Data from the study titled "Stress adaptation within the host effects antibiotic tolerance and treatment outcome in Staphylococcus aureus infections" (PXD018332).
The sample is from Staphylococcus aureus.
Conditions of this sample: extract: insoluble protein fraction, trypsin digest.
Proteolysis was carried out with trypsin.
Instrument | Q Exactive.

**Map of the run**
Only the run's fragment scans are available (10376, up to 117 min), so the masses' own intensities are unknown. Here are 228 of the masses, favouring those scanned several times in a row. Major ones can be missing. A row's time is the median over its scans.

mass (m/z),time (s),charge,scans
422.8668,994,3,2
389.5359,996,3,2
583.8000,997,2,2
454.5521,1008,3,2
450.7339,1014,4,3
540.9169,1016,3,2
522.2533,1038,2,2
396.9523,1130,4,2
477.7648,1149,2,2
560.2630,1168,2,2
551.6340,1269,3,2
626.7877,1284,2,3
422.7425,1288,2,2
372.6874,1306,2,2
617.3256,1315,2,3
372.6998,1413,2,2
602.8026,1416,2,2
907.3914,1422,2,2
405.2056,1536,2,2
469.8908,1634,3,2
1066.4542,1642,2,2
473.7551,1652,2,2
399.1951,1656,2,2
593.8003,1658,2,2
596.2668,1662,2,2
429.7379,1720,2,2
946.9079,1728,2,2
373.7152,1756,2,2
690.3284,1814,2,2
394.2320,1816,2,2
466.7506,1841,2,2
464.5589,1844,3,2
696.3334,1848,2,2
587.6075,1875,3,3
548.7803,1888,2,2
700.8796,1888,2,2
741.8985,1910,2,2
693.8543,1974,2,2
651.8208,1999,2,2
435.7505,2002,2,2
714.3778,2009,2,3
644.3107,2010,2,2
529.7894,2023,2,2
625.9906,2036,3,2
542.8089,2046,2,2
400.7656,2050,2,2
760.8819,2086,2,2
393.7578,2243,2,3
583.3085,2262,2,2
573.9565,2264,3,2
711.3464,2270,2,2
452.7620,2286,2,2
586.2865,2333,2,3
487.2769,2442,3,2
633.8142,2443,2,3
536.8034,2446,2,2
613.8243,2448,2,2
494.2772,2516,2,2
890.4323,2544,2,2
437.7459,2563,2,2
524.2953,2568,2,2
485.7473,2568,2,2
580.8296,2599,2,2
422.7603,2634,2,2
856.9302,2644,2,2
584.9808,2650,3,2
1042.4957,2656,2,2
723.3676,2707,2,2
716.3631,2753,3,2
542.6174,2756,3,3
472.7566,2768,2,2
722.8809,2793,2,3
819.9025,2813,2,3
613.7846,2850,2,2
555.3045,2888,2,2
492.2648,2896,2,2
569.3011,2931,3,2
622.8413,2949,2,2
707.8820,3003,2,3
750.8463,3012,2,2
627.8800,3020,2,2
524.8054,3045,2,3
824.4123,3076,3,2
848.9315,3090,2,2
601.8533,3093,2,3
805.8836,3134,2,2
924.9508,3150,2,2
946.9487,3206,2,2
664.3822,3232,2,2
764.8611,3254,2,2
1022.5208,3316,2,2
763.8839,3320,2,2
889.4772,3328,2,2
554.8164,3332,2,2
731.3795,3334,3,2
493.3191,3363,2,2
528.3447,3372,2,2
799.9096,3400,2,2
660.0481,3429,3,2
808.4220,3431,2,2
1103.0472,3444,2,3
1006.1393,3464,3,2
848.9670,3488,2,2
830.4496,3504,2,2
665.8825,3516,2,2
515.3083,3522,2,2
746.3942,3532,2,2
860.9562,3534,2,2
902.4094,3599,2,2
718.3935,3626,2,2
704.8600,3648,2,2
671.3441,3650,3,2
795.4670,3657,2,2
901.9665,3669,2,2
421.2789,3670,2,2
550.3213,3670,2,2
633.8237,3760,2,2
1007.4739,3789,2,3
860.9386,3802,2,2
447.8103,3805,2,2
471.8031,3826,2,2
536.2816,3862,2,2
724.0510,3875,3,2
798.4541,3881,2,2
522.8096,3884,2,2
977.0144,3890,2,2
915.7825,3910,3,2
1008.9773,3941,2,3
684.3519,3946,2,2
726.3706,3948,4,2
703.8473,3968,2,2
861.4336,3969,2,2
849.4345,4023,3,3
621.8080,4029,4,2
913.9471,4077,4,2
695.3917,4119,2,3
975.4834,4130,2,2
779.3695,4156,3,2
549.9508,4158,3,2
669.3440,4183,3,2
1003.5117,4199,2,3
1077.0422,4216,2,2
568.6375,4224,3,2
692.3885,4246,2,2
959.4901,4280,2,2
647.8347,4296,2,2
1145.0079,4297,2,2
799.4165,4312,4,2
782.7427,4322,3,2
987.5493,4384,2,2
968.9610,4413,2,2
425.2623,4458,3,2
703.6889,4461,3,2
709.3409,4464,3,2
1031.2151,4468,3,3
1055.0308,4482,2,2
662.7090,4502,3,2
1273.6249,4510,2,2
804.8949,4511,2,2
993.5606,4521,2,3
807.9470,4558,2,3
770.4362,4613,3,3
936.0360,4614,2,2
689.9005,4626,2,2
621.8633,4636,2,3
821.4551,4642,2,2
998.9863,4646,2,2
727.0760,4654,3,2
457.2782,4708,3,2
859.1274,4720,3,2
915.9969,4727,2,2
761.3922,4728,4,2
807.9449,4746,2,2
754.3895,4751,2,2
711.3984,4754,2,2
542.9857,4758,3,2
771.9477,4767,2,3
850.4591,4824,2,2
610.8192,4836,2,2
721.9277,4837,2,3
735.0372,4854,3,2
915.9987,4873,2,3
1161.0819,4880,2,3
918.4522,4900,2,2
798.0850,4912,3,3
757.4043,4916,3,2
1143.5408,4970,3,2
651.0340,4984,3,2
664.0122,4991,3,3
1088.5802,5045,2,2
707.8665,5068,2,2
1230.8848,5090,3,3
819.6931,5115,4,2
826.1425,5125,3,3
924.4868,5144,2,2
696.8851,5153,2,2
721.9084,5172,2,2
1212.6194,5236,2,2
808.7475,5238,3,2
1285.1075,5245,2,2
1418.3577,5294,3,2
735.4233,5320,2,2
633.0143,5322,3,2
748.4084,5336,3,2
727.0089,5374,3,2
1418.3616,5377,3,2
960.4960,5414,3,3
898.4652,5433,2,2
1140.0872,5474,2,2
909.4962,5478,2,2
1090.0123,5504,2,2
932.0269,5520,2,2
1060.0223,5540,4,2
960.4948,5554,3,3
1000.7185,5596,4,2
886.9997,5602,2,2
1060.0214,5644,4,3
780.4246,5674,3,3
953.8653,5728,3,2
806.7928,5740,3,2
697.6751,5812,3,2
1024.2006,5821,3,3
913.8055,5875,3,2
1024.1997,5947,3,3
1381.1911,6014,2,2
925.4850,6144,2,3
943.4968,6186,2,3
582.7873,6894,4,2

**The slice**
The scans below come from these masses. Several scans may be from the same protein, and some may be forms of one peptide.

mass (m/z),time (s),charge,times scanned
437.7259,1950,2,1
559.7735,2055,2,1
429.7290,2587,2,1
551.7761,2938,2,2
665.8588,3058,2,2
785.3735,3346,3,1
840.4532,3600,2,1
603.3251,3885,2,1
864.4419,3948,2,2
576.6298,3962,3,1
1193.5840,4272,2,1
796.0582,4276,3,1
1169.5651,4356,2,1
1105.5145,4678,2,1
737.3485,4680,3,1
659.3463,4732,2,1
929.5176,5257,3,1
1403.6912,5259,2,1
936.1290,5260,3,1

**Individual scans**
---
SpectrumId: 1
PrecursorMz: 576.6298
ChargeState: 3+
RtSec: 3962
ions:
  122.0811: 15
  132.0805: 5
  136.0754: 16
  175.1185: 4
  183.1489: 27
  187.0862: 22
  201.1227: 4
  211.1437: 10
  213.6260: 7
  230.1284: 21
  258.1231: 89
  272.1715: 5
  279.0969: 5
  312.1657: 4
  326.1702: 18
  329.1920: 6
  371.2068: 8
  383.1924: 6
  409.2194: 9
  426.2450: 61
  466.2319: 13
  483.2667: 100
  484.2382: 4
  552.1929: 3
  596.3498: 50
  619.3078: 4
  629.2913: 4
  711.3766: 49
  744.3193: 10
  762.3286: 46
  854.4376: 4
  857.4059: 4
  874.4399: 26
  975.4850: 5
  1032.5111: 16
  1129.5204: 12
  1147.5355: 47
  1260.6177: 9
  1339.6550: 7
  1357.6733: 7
Labelled peaks:
| m/z | ion |
|---|---|
| 175.1185 | y1+ +R |
| 272.1715 | y2+ +P |
| 329.1920 | y3+ +G |
| 426.2450 | y4+ +P |
| 213.6260 | y4++ |
| 483.2667 | y5+ +G |
| 596.3498 | y6+ +L |
| 711.3766 | y7+ +D |
| 874.4399 | y8+ +Y |
| 975.4850 | y9+ +T |
| 1032.5111 | y10+ +G |
| 1147.5355 | y11+ +D |
| 1260.6177 | y12+ +I |
| 1357.6733 | y13+ +P |
| 258.1231 | b2+ +AW |
| 371.2068 | b3+ +I |
| 854.4376 | b8+ |
| 312.1657 | y3-NH3+ |
| 409.2194 | y4-NH3+ |
| 857.4059 | y8-NH3+ |
| 1129.5204 | y11-H2O+ |
| 1339.6550 | y13-H2O+ |
| 230.1284 | a2+ |
| 183.1489 | internal IP-CO |
| 211.1437 | internal IP |
| 279.0969 | internal YD |
| 326.1702 | internal PID |
| 383.1924 | internal PIDG |
| 484.2382 | internal PIDGT |
| 136.0754 | immonium Y |
Peptide call: AWIPIDGTYDLGPGPR
Assignment confidence: 0.99
Protein: succinate dehydrogenase (frdB, A0A166EPC4)

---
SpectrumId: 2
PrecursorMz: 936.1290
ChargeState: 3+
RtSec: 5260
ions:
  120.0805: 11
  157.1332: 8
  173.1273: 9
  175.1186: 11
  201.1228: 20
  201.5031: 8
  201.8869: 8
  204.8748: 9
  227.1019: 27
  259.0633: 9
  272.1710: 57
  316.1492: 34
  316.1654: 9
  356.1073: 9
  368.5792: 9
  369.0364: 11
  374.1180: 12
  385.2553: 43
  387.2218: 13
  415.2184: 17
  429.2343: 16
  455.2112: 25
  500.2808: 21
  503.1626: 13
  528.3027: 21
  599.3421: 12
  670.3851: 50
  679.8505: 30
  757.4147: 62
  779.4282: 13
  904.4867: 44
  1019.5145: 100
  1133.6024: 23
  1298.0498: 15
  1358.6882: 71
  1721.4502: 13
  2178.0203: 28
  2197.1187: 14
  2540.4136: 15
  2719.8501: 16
Labelled peaks:
| m/z | ion |
|---|---|
| 175.1186 | y1+ +R |
| 272.1710 | y2+ +P |
| 385.2553 | y3+ +I |
| 500.2808 | y4+ +D |
| 670.3851 | y6+ +GL |
| 757.4147 | y7+ +S |
| 904.4867 | y8+ +F |
| 1019.5145 | y9+ +D |
| 1358.6882 | y12+ +PEI |
| 679.8505 | y12++ |
| 201.1228 | b2+ +VT |
| 316.1492 | b3+ +D |
| 415.2184 | b4+ +V |
| 528.3027 | b5+ +I |
| 173.1273 | a2+ |
| 387.2218 | a4+ |
| 227.1019 | internal EP |
| 356.1073 | internal EED-H2O |
| 374.1180 | internal EED |
| 429.2343 | internal TDVI |
| 455.2112 | internal PEID |
| 503.1626 | internal EEDE |
| 120.0805 | immonium F |
Peptide call: VTDVISFALEEDEPEIDFSGLDIPR
Assignment confidence: 0.99
Protein: Endoribonuclease YbeY (ybeY, P67136)

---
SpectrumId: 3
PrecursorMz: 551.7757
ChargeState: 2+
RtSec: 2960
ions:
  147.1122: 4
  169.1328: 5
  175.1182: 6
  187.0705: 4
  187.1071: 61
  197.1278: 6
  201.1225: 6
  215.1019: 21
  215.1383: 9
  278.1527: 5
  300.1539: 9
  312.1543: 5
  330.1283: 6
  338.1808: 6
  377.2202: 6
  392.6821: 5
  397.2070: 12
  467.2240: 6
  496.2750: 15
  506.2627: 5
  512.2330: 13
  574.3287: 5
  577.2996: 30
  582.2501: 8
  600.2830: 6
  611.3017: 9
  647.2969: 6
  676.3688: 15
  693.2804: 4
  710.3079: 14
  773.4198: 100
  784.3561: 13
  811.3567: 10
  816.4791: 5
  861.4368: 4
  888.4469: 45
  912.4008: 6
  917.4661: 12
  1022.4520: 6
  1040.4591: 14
Labelled peaks:
| m/z | ion |
|---|---|
| 147.1122 | y1+ +K |
| 278.1527 | y2+ +M |
| 377.2202 | y3+ +V |
| 506.2627 | y4+ +E |
| 577.2996 | y5+ +A |
| 676.3688 | y6+ +V |
| 773.4198 | y7+ +P |
| 888.4469 | y8+ +D |
| 215.1019 | b2+ +DV |
| 330.1283 | b3+ +D |
| 187.1071 | a2+ |
| 169.1328 | internal PV-CO |
| 197.1278 | internal PV |
| 300.1539 | internal VAE |
| 312.1543 | internal VDP |
| 397.2070 | internal PVAE |
| 496.2750 | internal PVAEV |
Peptide call: DVDPVAEVMK
Assignment confidence: 0.99
Protein: Alcohol dehydrogenase (adh, Q99W07)

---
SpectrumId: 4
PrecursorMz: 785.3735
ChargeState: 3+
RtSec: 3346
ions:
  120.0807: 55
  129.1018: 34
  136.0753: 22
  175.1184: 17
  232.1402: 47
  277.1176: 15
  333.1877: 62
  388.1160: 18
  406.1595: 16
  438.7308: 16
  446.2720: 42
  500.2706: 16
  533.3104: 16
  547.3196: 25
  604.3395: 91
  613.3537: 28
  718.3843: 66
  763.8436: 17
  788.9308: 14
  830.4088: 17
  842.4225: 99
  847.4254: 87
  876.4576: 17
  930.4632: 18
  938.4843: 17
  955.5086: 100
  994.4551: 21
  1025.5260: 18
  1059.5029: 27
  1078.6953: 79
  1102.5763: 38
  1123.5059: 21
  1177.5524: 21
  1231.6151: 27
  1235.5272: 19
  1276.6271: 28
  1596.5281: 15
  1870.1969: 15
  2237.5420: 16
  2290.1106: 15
Labelled peaks:
| m/z | ion |
|---|---|
| 175.1184 | y1+ +R |
| 232.1402 | y2+ +G |
| 333.1877 | y3+ +T |
| 446.2720 | y4+ +I |
| 547.3196 | y5+ +T |
| 604.3395 | y6+ +G |
| 718.3843 | y7+ +N |
| 847.4254 | y8+ +E |
| 994.4551 | y9+ +M[+15.9949] |
| 1123.5059 | y10+ +E |
| 500.2706 | b4+ |
| 613.3537 | b5+ +I |
| 842.4225 | b7+ +ND |
| 955.5086 | b8+ +I |
| 1102.5763 | b9+ +F |
| 1231.6151 | b10+ +E |
| 930.4632 | y9-CH4SO+ |
| 1059.5029 | y10-CH4SO+ |
| 1235.5272 | y11-NH3+ |
| 938.4843 | b8-NH3+ |
| 277.1176 | internal FE |
| 406.1595 | internal FEE |
| 120.0807 | immonium F |
Peptide call: KLEEINDIFEEM[+15.9949]ENGTITGR
Assignment confidence: 0.90
Protein: a variant or close relative of Alcohol dehydrogenase (adh, Q99W07)

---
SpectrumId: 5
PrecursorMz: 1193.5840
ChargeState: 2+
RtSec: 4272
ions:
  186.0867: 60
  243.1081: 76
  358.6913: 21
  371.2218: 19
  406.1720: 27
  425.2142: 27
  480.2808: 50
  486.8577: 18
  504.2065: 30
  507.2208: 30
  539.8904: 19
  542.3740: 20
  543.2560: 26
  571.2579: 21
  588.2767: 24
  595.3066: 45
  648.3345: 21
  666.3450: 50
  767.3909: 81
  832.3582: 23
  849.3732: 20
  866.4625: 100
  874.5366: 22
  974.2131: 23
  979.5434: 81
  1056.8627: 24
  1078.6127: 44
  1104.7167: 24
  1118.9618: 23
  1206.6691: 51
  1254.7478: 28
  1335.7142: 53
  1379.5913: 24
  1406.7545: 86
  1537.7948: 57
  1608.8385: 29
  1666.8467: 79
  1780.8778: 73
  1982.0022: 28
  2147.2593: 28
Labelled peaks:
| m/z | ion |
|---|---|
| 480.2808 | y4+ |
| 595.3066 | y5+ +D |
| 666.3450 | y6+ +A |
| 767.3909 | y7+ +T |
| 866.4625 | y8+ +V |
| 979.5434 | y9+ +I |
| 1078.6127 | y10+ +V |
| 1206.6691 | y11+ +Q |
| 1335.7142 | y12+ +E |
| 1406.7545 | y13+ +A |
| 1537.7948 | y14+ +M |
| 1608.8385 | y15+ +A |
| 1780.8778 | y17+ +DG |
| 186.0867 | b2+ +NA |
| 243.1081 | b3+ +G |
| 406.1720 | b4+ +Y |
| 507.2208 | b5+ +T |
| 849.3732 | b9+ |
| 648.3345 | y6-H2O+ |
| 588.2767 | b6-H2O+ |
Peptide call: NAGYTVDGAMAEQVIVTADYAVK
Assignment confidence: 0.99
Protein: Alcohol dehydrogenase (adh, Q99W07)

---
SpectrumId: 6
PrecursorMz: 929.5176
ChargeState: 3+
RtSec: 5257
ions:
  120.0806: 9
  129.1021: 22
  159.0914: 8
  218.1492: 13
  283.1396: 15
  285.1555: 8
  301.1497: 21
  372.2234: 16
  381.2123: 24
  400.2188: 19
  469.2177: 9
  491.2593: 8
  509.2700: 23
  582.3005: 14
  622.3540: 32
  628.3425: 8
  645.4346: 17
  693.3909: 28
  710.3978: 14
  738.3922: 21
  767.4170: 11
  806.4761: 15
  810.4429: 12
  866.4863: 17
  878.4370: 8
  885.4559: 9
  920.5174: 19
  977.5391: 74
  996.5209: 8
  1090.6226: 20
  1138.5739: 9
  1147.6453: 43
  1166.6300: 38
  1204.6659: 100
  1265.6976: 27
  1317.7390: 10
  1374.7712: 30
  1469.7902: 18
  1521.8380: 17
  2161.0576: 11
Labelled peaks:
| m/z | ion |
|---|---|
| 218.1492 | y2+ +AK |
| 381.2123 | y3+ +Y |
| 509.2700 | y4+ +Q |
| 622.3540 | y5+ +L |
| 693.3909 | y6+ +A |
| 806.4761 | y7+ +L |
| 920.5174 | y8+ +N |
| 977.5391 | y9+ +G |
| 1090.6226 | y10+ +L |
| 1147.6453 | y11+ +G |
| 1204.6659 | y12+ +G |
| 1317.7390 | y13+ +I |
| 1374.7712 | y14+ +G |
| 1521.8380 | y15+ +F |
| 301.1497 | b3+ +VSN |
| 400.2188 | b4+ +V |
| 810.4429 | b8+ |
| 996.5209 | b9+ +W |
| 1166.6300 | b11+ +LG |
| 1265.6976 | b12+ +V |
| 1469.7902 | b14+ +FG |
| 129.1021 | y1-H2O+ |
| 491.2593 | y4-H2O+ |
| 283.1396 | b3-H2O+ |
| 372.2234 | a4+ |
| 285.1555 | internal LGN |
| 469.2177 | internal PGQW |
| 582.3005 | internal PGQWL |
| 120.0806 | immonium F |
| 159.0914 | immonium W |
Peptide call: VSNVKPGQWLGVFGIGGLGNLALQYAK
Assignment confidence: 0.99
Protein: Alcohol dehydrogenase (adh, Q99W07)

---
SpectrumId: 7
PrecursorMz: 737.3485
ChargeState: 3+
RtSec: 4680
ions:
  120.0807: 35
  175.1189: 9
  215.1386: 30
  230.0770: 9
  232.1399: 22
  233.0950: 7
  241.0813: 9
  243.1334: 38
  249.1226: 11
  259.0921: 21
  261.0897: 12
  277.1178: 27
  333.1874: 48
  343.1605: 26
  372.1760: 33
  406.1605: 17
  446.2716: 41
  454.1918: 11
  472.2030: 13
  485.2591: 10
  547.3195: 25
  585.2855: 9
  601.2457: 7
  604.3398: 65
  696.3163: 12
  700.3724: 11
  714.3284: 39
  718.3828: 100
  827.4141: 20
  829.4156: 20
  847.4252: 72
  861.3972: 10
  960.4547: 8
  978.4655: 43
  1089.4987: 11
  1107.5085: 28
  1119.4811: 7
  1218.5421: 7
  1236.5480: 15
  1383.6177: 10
Relative to scan 4, the neutral mass is about 144.07 Da lighter. Recurring here: that scan's y1+, y2+, y3+, y4+, y5+, y6+, y7+ and y8+.
Labelled peaks:
| m/z | ion |
|---|---|
| 175.1189 | y1+ +R |
| 232.1399 | y2+ +G |
| 333.1874 | y3+ +T |
| 446.2716 | y4+ +I |
| 547.3195 | y5+ +T |
| 604.3398 | y6+ +G |
| 718.3828 | y7+ +N |
| 847.4252 | y8+ +E |
| 978.4655 | y9+ +M |
| 1107.5085 | y10+ +E |
| 1236.5480 | y11+ +E |
| 1383.6177 | y12+ +F |
| 243.1334 | b2+ +LE |
| 372.1760 | b3+ +E |
| 485.2591 | b4+ +I |
| 714.3284 | b6+ +ND |
| 827.4141 | b7+ +I |
| 700.3724 | y7-H2O+ |
| 829.4156 | y8-H2O+ |
| 960.4547 | y9-H2O+ |
| 1089.4987 | y10-H2O+ |
| 1218.5421 | y11-H2O+ |
| 696.3163 | b6-H2O+ |
| 215.1386 | a2+ |
| 230.0770 | internal ND |
| 233.0950 | internal EM-CO |
| 241.0813 | internal EE-H2O |
| 249.1226 | internal FE-CO |
| 259.0921 | internal EE |
| 261.0897 | internal EM |
| 277.1178 | internal FE |
| 343.1605 | internal IND |
| 406.1605 | internal FEE |
| 472.2030 | internal EIND |
| 120.0807 | immonium F |
Peptide call: LEEINDIFEEMENGTITGR
Assignment confidence: 0.99
Protein: a variant or close relative of Alcohol dehydrogenase (adh, Q99W07)

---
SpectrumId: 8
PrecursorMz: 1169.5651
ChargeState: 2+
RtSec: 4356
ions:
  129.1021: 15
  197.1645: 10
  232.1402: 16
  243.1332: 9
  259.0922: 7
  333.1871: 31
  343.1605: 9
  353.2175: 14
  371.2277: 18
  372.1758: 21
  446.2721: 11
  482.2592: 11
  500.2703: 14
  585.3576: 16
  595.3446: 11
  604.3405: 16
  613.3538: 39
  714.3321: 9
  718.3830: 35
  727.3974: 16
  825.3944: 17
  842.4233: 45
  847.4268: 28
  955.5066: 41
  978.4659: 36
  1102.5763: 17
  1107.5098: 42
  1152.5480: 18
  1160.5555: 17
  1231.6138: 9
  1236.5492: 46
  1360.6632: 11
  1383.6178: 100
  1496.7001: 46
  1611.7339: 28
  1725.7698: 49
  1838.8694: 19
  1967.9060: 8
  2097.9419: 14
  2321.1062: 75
Against scan 4, this peptide measures about 15.98 Da lighter. The peaks in common include scan 4's b9+, b10+, y2+, y3+, y4+, y6+, y7+ and y8+. Shifted by that mass: scan 4's y9+ to 978.4659, y10+ to 1107.5098.
Labelled peaks:
| m/z | ion |
|---|---|
| 232.1402 | y2+ +GR |
| 333.1871 | y3+ +T |
| 446.2721 | y4+ +I |
| 604.3405 | y6+ +GT |
| 718.3830 | y7+ +N |
| 847.4268 | y8+ +E |
| 978.4659 | y9+ +M |
| 1107.5098 | y10+ +E |
| 1236.5492 | y11+ +E |
| 1383.6178 | y12+ +F |
| 1496.7001 | y13+ +I |
| 1611.7339 | y14+ +D |
| 1725.7698 | y15+ +N |
| 1838.8694 | y16+ +I |
| 1967.9060 | y17+ +E |
| 371.2277 | b3+ +KLE |
| 500.2703 | b4+ +E |
| 613.3538 | b5+ +I |
| 727.3974 | b6+ +N |
| 842.4233 | b7+ +D |
| 955.5066 | b8+ +I |
| 1102.5763 | b9+ +F |
| 1231.6138 | b10+ +E |
| 1360.6632 | b11+ +E |
| 353.2175 | b3-H2O+ |
| 482.2592 | b4-H2O+ |
| 595.3446 | b5-H2O+ |
| 825.3944 | b7-NH3+ |
| 585.3576 | a5+ |
| 1160.5555 | parent-H2O++ |
| 243.1332 | internal LE |
| 259.0922 | internal EE |
| 343.1605 | internal IND |
| 372.1758 | internal LEE |
Peptide call: KLEEINDIFEEMENGTITGR
Assignment confidence: 0.99
Protein: a variant or close relative of Alcohol dehydrogenase (adh, Q99W07)

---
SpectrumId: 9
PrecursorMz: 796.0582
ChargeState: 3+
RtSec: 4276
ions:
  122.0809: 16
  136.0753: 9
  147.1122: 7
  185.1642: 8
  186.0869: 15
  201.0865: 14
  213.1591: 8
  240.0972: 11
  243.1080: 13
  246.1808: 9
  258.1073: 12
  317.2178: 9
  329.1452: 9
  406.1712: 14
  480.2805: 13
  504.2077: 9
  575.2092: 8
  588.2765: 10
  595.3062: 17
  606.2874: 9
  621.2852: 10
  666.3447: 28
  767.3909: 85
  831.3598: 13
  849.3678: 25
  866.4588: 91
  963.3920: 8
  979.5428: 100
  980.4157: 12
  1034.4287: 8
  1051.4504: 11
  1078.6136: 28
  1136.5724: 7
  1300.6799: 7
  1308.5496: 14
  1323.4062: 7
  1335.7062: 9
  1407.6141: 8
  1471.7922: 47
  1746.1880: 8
Same neutral mass as scan 5, at another charge and at about the same time. Shared peaks include scan 5's y4+, y5+, y6+, y7+, y8+, y9+, y10+ and y12+.
Labelled peaks:
| m/z | ion |
|---|---|
| 147.1122 | y1+ +K |
| 246.1808 | y2+ +V |
| 317.2178 | y3+ +A |
| 480.2805 | y4+ +Y |
| 595.3062 | y5+ +D |
| 666.3447 | y6+ +A |
| 767.3909 | y7+ +T |
| 866.4588 | y8+ +V |
| 979.5428 | y9+ +I |
| 1078.6136 | y10+ +V |
| 1335.7062 | y12+ +EQ |
| 186.0869 | b2+ +NA |
| 243.1080 | b3+ +G |
| 406.1712 | b4+ +Y |
| 606.2874 | b6+ +TV |
| 849.3678 | b9+ +DGA |
| 980.4157 | b10+ +M |
| 1051.4504 | b11+ +A |
| 1308.5496 | b13+ +EQ |
| 1407.6141 | b14+ +V |
| 588.2765 | b6-H2O+ |
| 831.3598 | b9-H2O+ |
| 963.3920 | b10-NH3+ |
| 1034.4287 | b11-NH3+ |
| 185.1642 | internal VI-CO |
| 201.0865 | internal AE |
| 213.1591 | internal VI |
| 240.0972 | internal EQ-H2O |
| 258.1073 | internal EQ |
| 329.1452 | internal AEQ |
| 136.0753 | immonium Y |
Peptide call: NAGYTVDGAMAEQVIVTADYAVK
Assignment confidence: 0.99
Protein: Alcohol dehydrogenase (adh, Q99W07)

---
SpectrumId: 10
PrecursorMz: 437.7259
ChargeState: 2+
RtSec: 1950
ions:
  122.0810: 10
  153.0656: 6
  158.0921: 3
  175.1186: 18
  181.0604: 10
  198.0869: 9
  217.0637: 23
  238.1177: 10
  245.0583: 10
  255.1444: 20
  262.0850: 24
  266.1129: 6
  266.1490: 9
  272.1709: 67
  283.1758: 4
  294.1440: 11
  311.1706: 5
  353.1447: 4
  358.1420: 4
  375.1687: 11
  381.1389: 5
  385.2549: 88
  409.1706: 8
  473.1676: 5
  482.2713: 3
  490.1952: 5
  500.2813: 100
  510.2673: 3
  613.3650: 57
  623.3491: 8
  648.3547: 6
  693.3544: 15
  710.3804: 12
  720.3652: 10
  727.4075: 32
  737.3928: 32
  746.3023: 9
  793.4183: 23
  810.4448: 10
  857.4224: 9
Labelled peaks:
| m/z | ion |
|---|---|
| 175.1186 | y1+ +R |
| 272.1709 | y2+ +P |
| 385.2549 | y3+ +I |
| 500.2813 | y4+ +D |
| 613.3650 | y5+ +L |
| 727.4075 | y6+ +N |
| 262.0850 | b2+ +M[+15.9949]N |
| 375.1687 | b3+ +L |
| 490.1952 | b4+ +D |
| 158.0921 | y1-NH3+ |
| 255.1444 | y2-NH3+ |
| 482.2713 | y4-H2O+ |
| 710.3804 | y6-NH3+ |
| 198.0869 | b2-CH4SO+ |
| 245.0583 | b2-NH3+ |
| 311.1706 | b3-CH4SO+ |
| 358.1420 | b3-NH3+ |
| 473.1676 | b4-NH3+ |
Peptide call: M[+15.9949]NLDIPR
Assignment confidence: 0.99
Protein: Alcohol dehydrogenase (adh, Q99W07)

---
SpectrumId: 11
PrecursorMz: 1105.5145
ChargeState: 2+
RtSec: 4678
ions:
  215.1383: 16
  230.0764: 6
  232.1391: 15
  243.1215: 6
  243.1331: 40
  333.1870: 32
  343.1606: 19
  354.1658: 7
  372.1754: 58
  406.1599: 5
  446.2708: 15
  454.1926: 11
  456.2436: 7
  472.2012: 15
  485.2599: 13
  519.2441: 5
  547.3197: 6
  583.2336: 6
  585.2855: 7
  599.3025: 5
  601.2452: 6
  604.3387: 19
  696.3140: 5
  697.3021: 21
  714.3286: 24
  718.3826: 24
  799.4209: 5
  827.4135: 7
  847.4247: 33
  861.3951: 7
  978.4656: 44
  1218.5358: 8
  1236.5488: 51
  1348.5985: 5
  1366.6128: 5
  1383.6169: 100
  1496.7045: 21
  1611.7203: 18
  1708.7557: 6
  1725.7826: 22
Same neutral mass as scan 7, at another charge and at about the same time. The peaks in common include scan 7's y4+, y5+, y6+, y7+, y8+, y9+, y11+ and y12+.
Labelled peaks:
| m/z | ion |
|---|---|
| 232.1391 | y2+ +GR |
| 333.1870 | y3+ +T |
| 446.2708 | y4+ +I |
| 547.3197 | y5+ +T |
| 604.3387 | y6+ +G |
| 718.3826 | y7+ +N |
| 847.4247 | y8+ +E |
| 978.4656 | y9+ +M |
| 1236.5488 | y11+ +EE |
| 1383.6169 | y12+ +F |
| 1496.7045 | y13+ +I |
| 1611.7203 | y14+ +D |
| 1725.7826 | y15+ +N |
| 243.1331 | b2+ +LE |
| 372.1754 | b3+ +E |
| 485.2599 | b4+ +I |
| 599.3025 | b5+ +N |
| 714.3286 | b6+ +D |
| 827.4135 | b7+ +I |
| 1218.5358 | y11-H2O+ |
| 1708.7557 | y15-NH3+ |
| 354.1658 | b3-H2O+ |
| 696.3140 | b6-H2O+ |
| 697.3021 | b6-NH3+ |
| 215.1383 | a2+ |
| 799.4209 | a7+ |
| 230.0764 | internal ND |
| 343.1606 | internal IND |
| 406.1599 | internal FEE |
| 456.2436 | internal INDI |
| 472.2012 | internal EIND |
| 519.2441 | internal IFEE |
Peptide call: LEEINDIFEEMENGTITGR
Assignment confidence: 0.99
Protein: a variant or close relative of Alcohol dehydrogenase (adh, Q99W07)

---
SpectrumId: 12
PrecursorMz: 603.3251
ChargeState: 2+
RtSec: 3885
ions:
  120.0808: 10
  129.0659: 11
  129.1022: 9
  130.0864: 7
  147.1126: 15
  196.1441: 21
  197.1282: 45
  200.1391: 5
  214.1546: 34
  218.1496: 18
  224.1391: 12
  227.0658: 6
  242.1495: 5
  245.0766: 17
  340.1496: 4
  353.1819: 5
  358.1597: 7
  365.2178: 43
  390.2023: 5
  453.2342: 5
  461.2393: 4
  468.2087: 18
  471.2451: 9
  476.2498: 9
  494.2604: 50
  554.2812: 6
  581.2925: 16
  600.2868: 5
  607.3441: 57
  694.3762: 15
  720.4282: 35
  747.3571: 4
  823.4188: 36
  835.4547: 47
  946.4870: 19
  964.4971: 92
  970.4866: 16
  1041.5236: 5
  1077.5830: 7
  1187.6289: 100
Labelled peaks:
| m/z | ion |
|---|---|
| 147.1126 | y1+ +K |
| 218.1496 | y2+ +A |
| 365.2178 | y3+ +F |
| 494.2604 | y4+ +E |
| 607.3441 | y5+ +L |
| 720.4282 | y6+ +L |
| 835.4547 | y7+ +D |
| 964.4971 | y8+ +E |
| 1077.5830 | y9+ +I |
| 242.1495 | b2+ +QI |
| 129.1022 | y1-H2O+ |
| 130.0864 | y1-NH3+ |
| 200.1391 | y2-H2O+ |
| 476.2498 | y4-H2O+ |
| 946.4870 | y8-H2O+ |
| 224.1391 | b2-H2O+ |
| 353.1819 | b3-H2O+ |
| 468.2087 | b4-H2O+ |
| 581.2925 | b5-H2O+ |
| 694.3762 | b6-H2O+ |
| 823.4188 | b7-H2O+ |
| 970.4866 | b8-H2O+ |
| 1041.5236 | b9-H2O+ |
| 214.1546 | a2+ |
| 227.0658 | internal ED-H2O |
| 245.0766 | internal ED |
| 340.1496 | internal IED-H2O |
| 358.1597 | internal IED |
| 390.2023 | internal LEF |
| 461.2393 | internal LEFA |
| 471.2451 | internal IEDL |
| 120.0808 | immonium F |
Peptide call: QIEDLLEFAK
Assignment confidence: 0.99
Protein: Endoribonuclease YbeY (ybeY, P67136)

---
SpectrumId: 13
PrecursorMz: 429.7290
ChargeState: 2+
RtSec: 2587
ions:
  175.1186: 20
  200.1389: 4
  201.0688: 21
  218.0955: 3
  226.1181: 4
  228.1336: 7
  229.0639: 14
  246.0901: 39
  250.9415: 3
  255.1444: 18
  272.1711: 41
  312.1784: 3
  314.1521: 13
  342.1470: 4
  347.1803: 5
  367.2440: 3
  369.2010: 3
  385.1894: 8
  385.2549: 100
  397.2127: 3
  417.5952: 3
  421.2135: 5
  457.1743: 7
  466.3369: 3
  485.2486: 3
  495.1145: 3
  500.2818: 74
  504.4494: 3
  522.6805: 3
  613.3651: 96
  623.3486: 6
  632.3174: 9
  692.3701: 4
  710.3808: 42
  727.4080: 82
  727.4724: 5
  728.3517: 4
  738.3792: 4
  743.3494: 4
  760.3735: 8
Compared with scan 10, the neutral mass is about 15.99 Da lighter. Shared peaks include scan 10's y1+, y2+, y3+, y4+, y5+ and y6+. Shifted by that mass: scan 10's b2+ to 246.0901.
Labelled peaks:
| m/z | ion |
|---|---|
| 175.1186 | y1+ +R |
| 272.1711 | y2+ +P |
| 385.2549 | y3+ +I |
| 500.2818 | y4+ +D |
| 613.3651 | y5+ +L |
| 727.4080 | y6+ +N |
| 246.0901 | b2+ +MN |
| 255.1444 | y2-NH3+ |
| 367.2440 | y3-H2O+ |
| 710.3808 | y6-NH3+ |
| 229.0639 | b2-NH3+ |
| 342.1470 | b3-NH3+ |
| 457.1743 | b4-NH3+ |
| 218.0955 | a2+ |
| 421.2135 | parent-NH3++ |
| 200.1389 | internal NL-CO |
| 228.1336 | internal NL |
Peptide call: MNLDIPR
Assignment confidence: 0.99
Protein: Alcohol dehydrogenase (adh, Q99W07)

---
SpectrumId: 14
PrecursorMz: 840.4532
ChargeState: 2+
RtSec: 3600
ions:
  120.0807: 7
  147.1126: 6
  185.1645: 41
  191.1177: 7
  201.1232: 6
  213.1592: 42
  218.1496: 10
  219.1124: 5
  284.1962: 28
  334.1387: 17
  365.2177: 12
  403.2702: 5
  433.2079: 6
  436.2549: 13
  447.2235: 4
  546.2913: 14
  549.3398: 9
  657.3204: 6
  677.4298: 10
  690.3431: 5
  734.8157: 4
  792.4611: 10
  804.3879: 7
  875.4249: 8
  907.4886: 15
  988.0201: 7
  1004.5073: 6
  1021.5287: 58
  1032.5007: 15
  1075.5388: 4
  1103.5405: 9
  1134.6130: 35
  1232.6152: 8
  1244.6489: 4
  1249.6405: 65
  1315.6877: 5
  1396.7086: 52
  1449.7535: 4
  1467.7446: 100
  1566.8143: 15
Labelled peaks:
| m/z | ion |
|---|---|
| 147.1126 | y1+ +K |
| 218.1496 | y2+ +A |
| 365.2177 | y3+ +F |
| 436.2549 | y4+ +A |
| 549.3398 | y5+ +L |
| 677.4298 | y6+ +K |
| 792.4611 | y7+ +D |
| 907.4886 | y8+ +D |
| 1021.5287 | y9+ +N |
| 1134.6130 | y10+ +I |
| 1249.6405 | y11+ +D |
| 1396.7086 | y12+ +F |
| 1467.7446 | y13+ +A |
| 1566.8143 | y14+ +V |
| 213.1592 | b2+ +IV |
| 284.1962 | b3+ +A |
| 546.2913 | b5+ +FD |
| 1244.6489 | b11+ |
| 1315.6877 | b12+ +A |
| 201.1232 | y2-NH3+ |
| 1004.5073 | y9-NH3+ |
| 1232.6152 | y11-NH3+ |
| 690.3431 | y12-NH3++ |
| 185.1645 | a2+ |
| 191.1177 | internal AF-CO |
| 219.1124 | internal AF |
| 334.1387 | internal AFD |
| 433.2079 | internal VAFD |
| 447.2235 | internal AFDI |
| 120.0807 | immonium F |
Peptide call: IVAFDINDDKLAFAK
Assignment confidence: 0.99
Protein: Alcohol dehydrogenase (adh, Q99W07)

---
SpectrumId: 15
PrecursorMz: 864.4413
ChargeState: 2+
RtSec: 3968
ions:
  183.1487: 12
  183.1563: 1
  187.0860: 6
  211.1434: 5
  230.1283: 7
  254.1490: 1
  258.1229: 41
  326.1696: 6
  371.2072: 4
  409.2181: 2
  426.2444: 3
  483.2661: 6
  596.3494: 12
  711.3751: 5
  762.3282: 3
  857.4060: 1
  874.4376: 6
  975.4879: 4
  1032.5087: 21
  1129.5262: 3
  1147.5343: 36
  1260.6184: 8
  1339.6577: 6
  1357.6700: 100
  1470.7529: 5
Same neutral mass as scan 1, in a different charge state and at about the same time. The peaks in common include scan 1's y6+, y7+, y8+, y9+, y10+, y11+, y12+ and y13+.
Labelled peaks:
| m/z | ion |
|---|---|
| 426.2444 | y4+ |
| 483.2661 | y5+ +G |
| 596.3494 | y6+ +L |
| 711.3751 | y7+ +D |
| 874.4376 | y8+ +Y |
| 975.4879 | y9+ +T |
| 1032.5087 | y10+ +G |
| 1147.5343 | y11+ +D |
| 1260.6184 | y12+ +I |
| 1357.6700 | y13+ +P |
| 1470.7529 | y14+ +I |
| 258.1229 | b2+ +AW |
| 371.2072 | b3+ +I |
| 409.2181 | y4-NH3+ |
| 857.4060 | y8-NH3+ |
| 1129.5262 | y11-H2O+ |
| 1339.6577 | y13-H2O+ |
| 230.1283 | a2+ |
| 183.1487 | internal IP-CO |
| 211.1434 | internal IP |
| 326.1696 | internal PID |
Peptide call: AWIPIDGTYDLGPGPR
Assignment confidence: 0.99
Protein: succinate dehydrogenase (frdB, A0A166EPC4)

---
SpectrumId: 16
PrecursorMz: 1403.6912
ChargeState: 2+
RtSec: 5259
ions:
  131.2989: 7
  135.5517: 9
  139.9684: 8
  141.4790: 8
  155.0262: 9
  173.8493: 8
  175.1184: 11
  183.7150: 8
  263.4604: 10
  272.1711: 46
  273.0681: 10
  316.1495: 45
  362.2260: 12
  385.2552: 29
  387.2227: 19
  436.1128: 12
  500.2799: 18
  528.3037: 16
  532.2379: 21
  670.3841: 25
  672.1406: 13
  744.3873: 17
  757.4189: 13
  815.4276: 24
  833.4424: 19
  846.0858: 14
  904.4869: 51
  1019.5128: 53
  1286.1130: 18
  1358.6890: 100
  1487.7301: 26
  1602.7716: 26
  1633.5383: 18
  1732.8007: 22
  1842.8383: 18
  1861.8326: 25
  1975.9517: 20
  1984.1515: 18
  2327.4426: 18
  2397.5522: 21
The same neutral mass as scan 2, at another charge and at about the same time. Shared peaks include that scan's y2+, y3+, y4+, y6+, y7+, y8+, y9+ and y12+.
Labelled peaks:
| m/z | ion |
|---|---|
| 175.1184 | y1+ +R |
| 272.1711 | y2+ +P |
| 385.2552 | y3+ +I |
| 500.2799 | y4+ +D |
| 670.3841 | y6+ +GL |
| 757.4189 | y7+ +S |
| 904.4869 | y8+ +F |
| 1019.5128 | y9+ +D |
| 1358.6890 | y12+ +PEI |
| 1487.7301 | y13+ +E |
| 1602.7716 | y14+ +D |
| 316.1495 | b3+ +VTD |
| 528.3037 | b5+ +VI |
| 833.4424 | b8+ +SFA |
| 1842.8383 | y16-H2O+ |
| 815.4276 | b8-H2O+ |
Peptide call: VTDVISFALEEDEPEIDFSGLDIPR
Assignment confidence: 0.99
Protein: Endoribonuclease YbeY (ybeY, P67136)

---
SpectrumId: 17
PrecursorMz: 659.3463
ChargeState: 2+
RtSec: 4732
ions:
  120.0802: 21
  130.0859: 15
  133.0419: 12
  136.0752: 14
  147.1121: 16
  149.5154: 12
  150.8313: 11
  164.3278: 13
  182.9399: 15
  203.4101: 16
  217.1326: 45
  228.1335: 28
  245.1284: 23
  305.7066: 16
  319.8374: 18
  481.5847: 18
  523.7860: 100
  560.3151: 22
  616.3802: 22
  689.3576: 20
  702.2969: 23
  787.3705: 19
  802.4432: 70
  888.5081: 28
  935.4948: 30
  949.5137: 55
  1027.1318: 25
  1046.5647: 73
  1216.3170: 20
Labelled peaks:
| m/z | ion |
|---|---|
| 147.1121 | y1+ +K |
| 560.3151 | y4+ +NWI |
| 689.3576 | y5+ +E |
| 802.4432 | y6+ +I |
| 949.5137 | y7+ +F |
| 1046.5647 | y8+ +P |
| 523.7860 | y8++ |
| 130.0859 | y1-NH3+ |
| 217.1326 | internal PF-CO |
| 245.1284 | internal PF |
| 787.3705 | internal PFIENW |
| 120.0802 | immonium F |
Peptide call: DGVPFIENWIK
Assignment confidence: 0.99
Protein: IucA/IucC family siderophore biosynthesis protein (CV021_04065, A0A6B5FDX3)

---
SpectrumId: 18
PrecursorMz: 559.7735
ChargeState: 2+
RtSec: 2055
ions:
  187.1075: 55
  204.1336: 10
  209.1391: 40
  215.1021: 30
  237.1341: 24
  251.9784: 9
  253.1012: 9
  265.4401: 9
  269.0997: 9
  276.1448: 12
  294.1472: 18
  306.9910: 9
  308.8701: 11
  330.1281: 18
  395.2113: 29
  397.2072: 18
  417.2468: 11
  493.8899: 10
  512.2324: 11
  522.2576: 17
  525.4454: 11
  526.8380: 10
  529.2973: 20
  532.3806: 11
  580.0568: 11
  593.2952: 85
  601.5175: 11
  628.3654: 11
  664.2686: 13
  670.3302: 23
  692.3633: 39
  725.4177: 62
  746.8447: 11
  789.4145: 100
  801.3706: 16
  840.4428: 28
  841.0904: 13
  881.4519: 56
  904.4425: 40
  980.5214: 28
Relative to scan 3, this peptide measures about 16.00 Da heavier. Recurring here: scan 3's b2+ and b3+. Shifted by that mass: that scan's y2+ to 294.1472, y4+ to 522.2576, y5+ to 593.2952, y6+ to 692.3633, y7+ to 789.4145.
Labelled peaks:
| m/z | ion |
|---|---|
| 294.1472 | y2+ +M[+15.9949]K |
| 522.2576 | y4+ +EV |
| 593.2952 | y5+ +A |
| 692.3633 | y6+ +V |
| 789.4145 | y7+ +P |
| 395.2113 | y7++ |
| 904.4425 | y8+ +D |
| 215.1021 | b2+ +DV |
| 330.1281 | b3+ +D |
| 529.2973 | y5-CH4SO+ |
| 628.3654 | y6-CH4SO+ |
| 725.4177 | y7-CH4SO+ |
| 840.4428 | y8-CH4SO+ |
| 187.1075 | a2+ |
| 397.2072 | internal PVAE |
Peptide call: DVDPVAEVM[+15.9949]K
Assignment confidence: 0.99
Protein: Alcohol dehydrogenase (adh, Q99W07)

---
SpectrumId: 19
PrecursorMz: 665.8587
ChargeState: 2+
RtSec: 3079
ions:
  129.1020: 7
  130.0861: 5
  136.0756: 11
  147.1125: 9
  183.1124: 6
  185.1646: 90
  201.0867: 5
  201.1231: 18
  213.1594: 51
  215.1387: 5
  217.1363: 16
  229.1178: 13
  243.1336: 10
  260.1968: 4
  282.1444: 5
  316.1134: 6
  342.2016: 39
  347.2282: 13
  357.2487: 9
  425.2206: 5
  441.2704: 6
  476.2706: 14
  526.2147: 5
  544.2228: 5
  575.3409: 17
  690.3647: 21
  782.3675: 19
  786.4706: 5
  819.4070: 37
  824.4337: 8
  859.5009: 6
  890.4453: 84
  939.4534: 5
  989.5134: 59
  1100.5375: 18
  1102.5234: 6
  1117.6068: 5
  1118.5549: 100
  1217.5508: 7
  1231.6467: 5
Labelled peaks:
| m/z | ion |
|---|---|
| 147.1125 | y1+ +K |
| 260.1968 | y2+ +L |
| 347.2282 | y3+ +S |
| 476.2706 | y4+ +E |
| 575.3409 | y5+ +V |
| 690.3647 | y6+ +D |
| 819.4070 | y7+ +E |
| 890.4453 | y8+ +A |
| 989.5134 | y9+ +V |
| 1118.5549 | y10+ +E |
| 1231.6467 | y11+ +I |
| 213.1594 | b2+ +VI |
| 342.2016 | b3+ +E |
| 441.2704 | b4+ +V |
| 129.1020 | y1-H2O+ |
| 130.0861 | y1-NH3+ |
| 1100.5375 | y10-H2O+ |
| 185.1646 | a2+ |
| 183.1124 | internal SL-H2O |
| 201.0867 | internal AE |
| 201.1231 | internal SL |
| 215.1387 | internal IE-CO |
| 243.1336 | internal IE |
| 316.1134 | internal AED |
Peptide call: VIEVAEDVESLK
Assignment confidence: 0.99
Protein: Alcohol dehydrogenase (adh, Q99W07)
Probable second peptide in the scan: IDYDGQTIMFK [z=2] - b2+ 229.1178, y3+ 425.2206, y7+ 824.4337, y8+ 939.4534, y9+ 1102.5234, y10+ 1217.5508

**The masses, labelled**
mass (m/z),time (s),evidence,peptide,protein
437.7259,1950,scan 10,M[+15.9949]NLDIPR,adh
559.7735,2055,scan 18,DVDPVAEVM[+15.9949]K,adh
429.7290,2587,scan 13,MNLDIPR,adh
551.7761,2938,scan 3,DVDPVAEVMK,adh
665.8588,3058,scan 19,VIEVAEDVESLK,adh
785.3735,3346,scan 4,KLEEINDIFEEM[+15.9949]ENGTITGR,a variant or close relative of adh
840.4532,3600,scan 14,IVAFDINDDKLAFAK,adh
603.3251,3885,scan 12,QIEDLLEFAK,ybeY
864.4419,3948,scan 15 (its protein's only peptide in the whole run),AWIPIDGTYDLGPGPR,frdB (rests on one peptide)
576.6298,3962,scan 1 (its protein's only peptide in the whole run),AWIPIDGTYDLGPGPR,frdB (rests on one peptide)
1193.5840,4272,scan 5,NAGYTVDGAMAEQVIVTADYAVK,adh
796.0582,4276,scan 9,NAGYTVDGAMAEQVIVTADYAVK,adh
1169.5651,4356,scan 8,KLEEINDIFEEMENGTITGR,a variant or close relative of adh
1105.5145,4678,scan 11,LEEINDIFEEMENGTITGR,a variant or close relative of adh
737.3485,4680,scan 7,LEEINDIFEEMENGTITGR,a variant or close relative of adh
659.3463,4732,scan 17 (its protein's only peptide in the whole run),DGVPFIENWIK,IucA/IucC family siderophore biosynthesis protein (A0A6B5FDX3) (rests on one peptide)
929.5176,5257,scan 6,VSNVKPGQWLGVFGIGGLGNLALQYAK,adh
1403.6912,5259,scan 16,VTDVISFALEEDEPEIDFSGLDIPR,ybeY
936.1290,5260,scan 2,VTDVISFALEEDEPEIDFSGLDIPR,ybeY

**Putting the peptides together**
- Scans 2, 12 and 16: 2 peptides of Endoribonuclease YbeY (ybeY, P67136). These scans cover residues 20-29 and 63-87 of its 155 residues.
- Scans 3, 4, 5, 6, 7, 8, 9, 10, 11, 13, 14, 18 and 19: 8 peptides of Alcohol dehydrogenase (adh, Q99W07) or of its close relatives.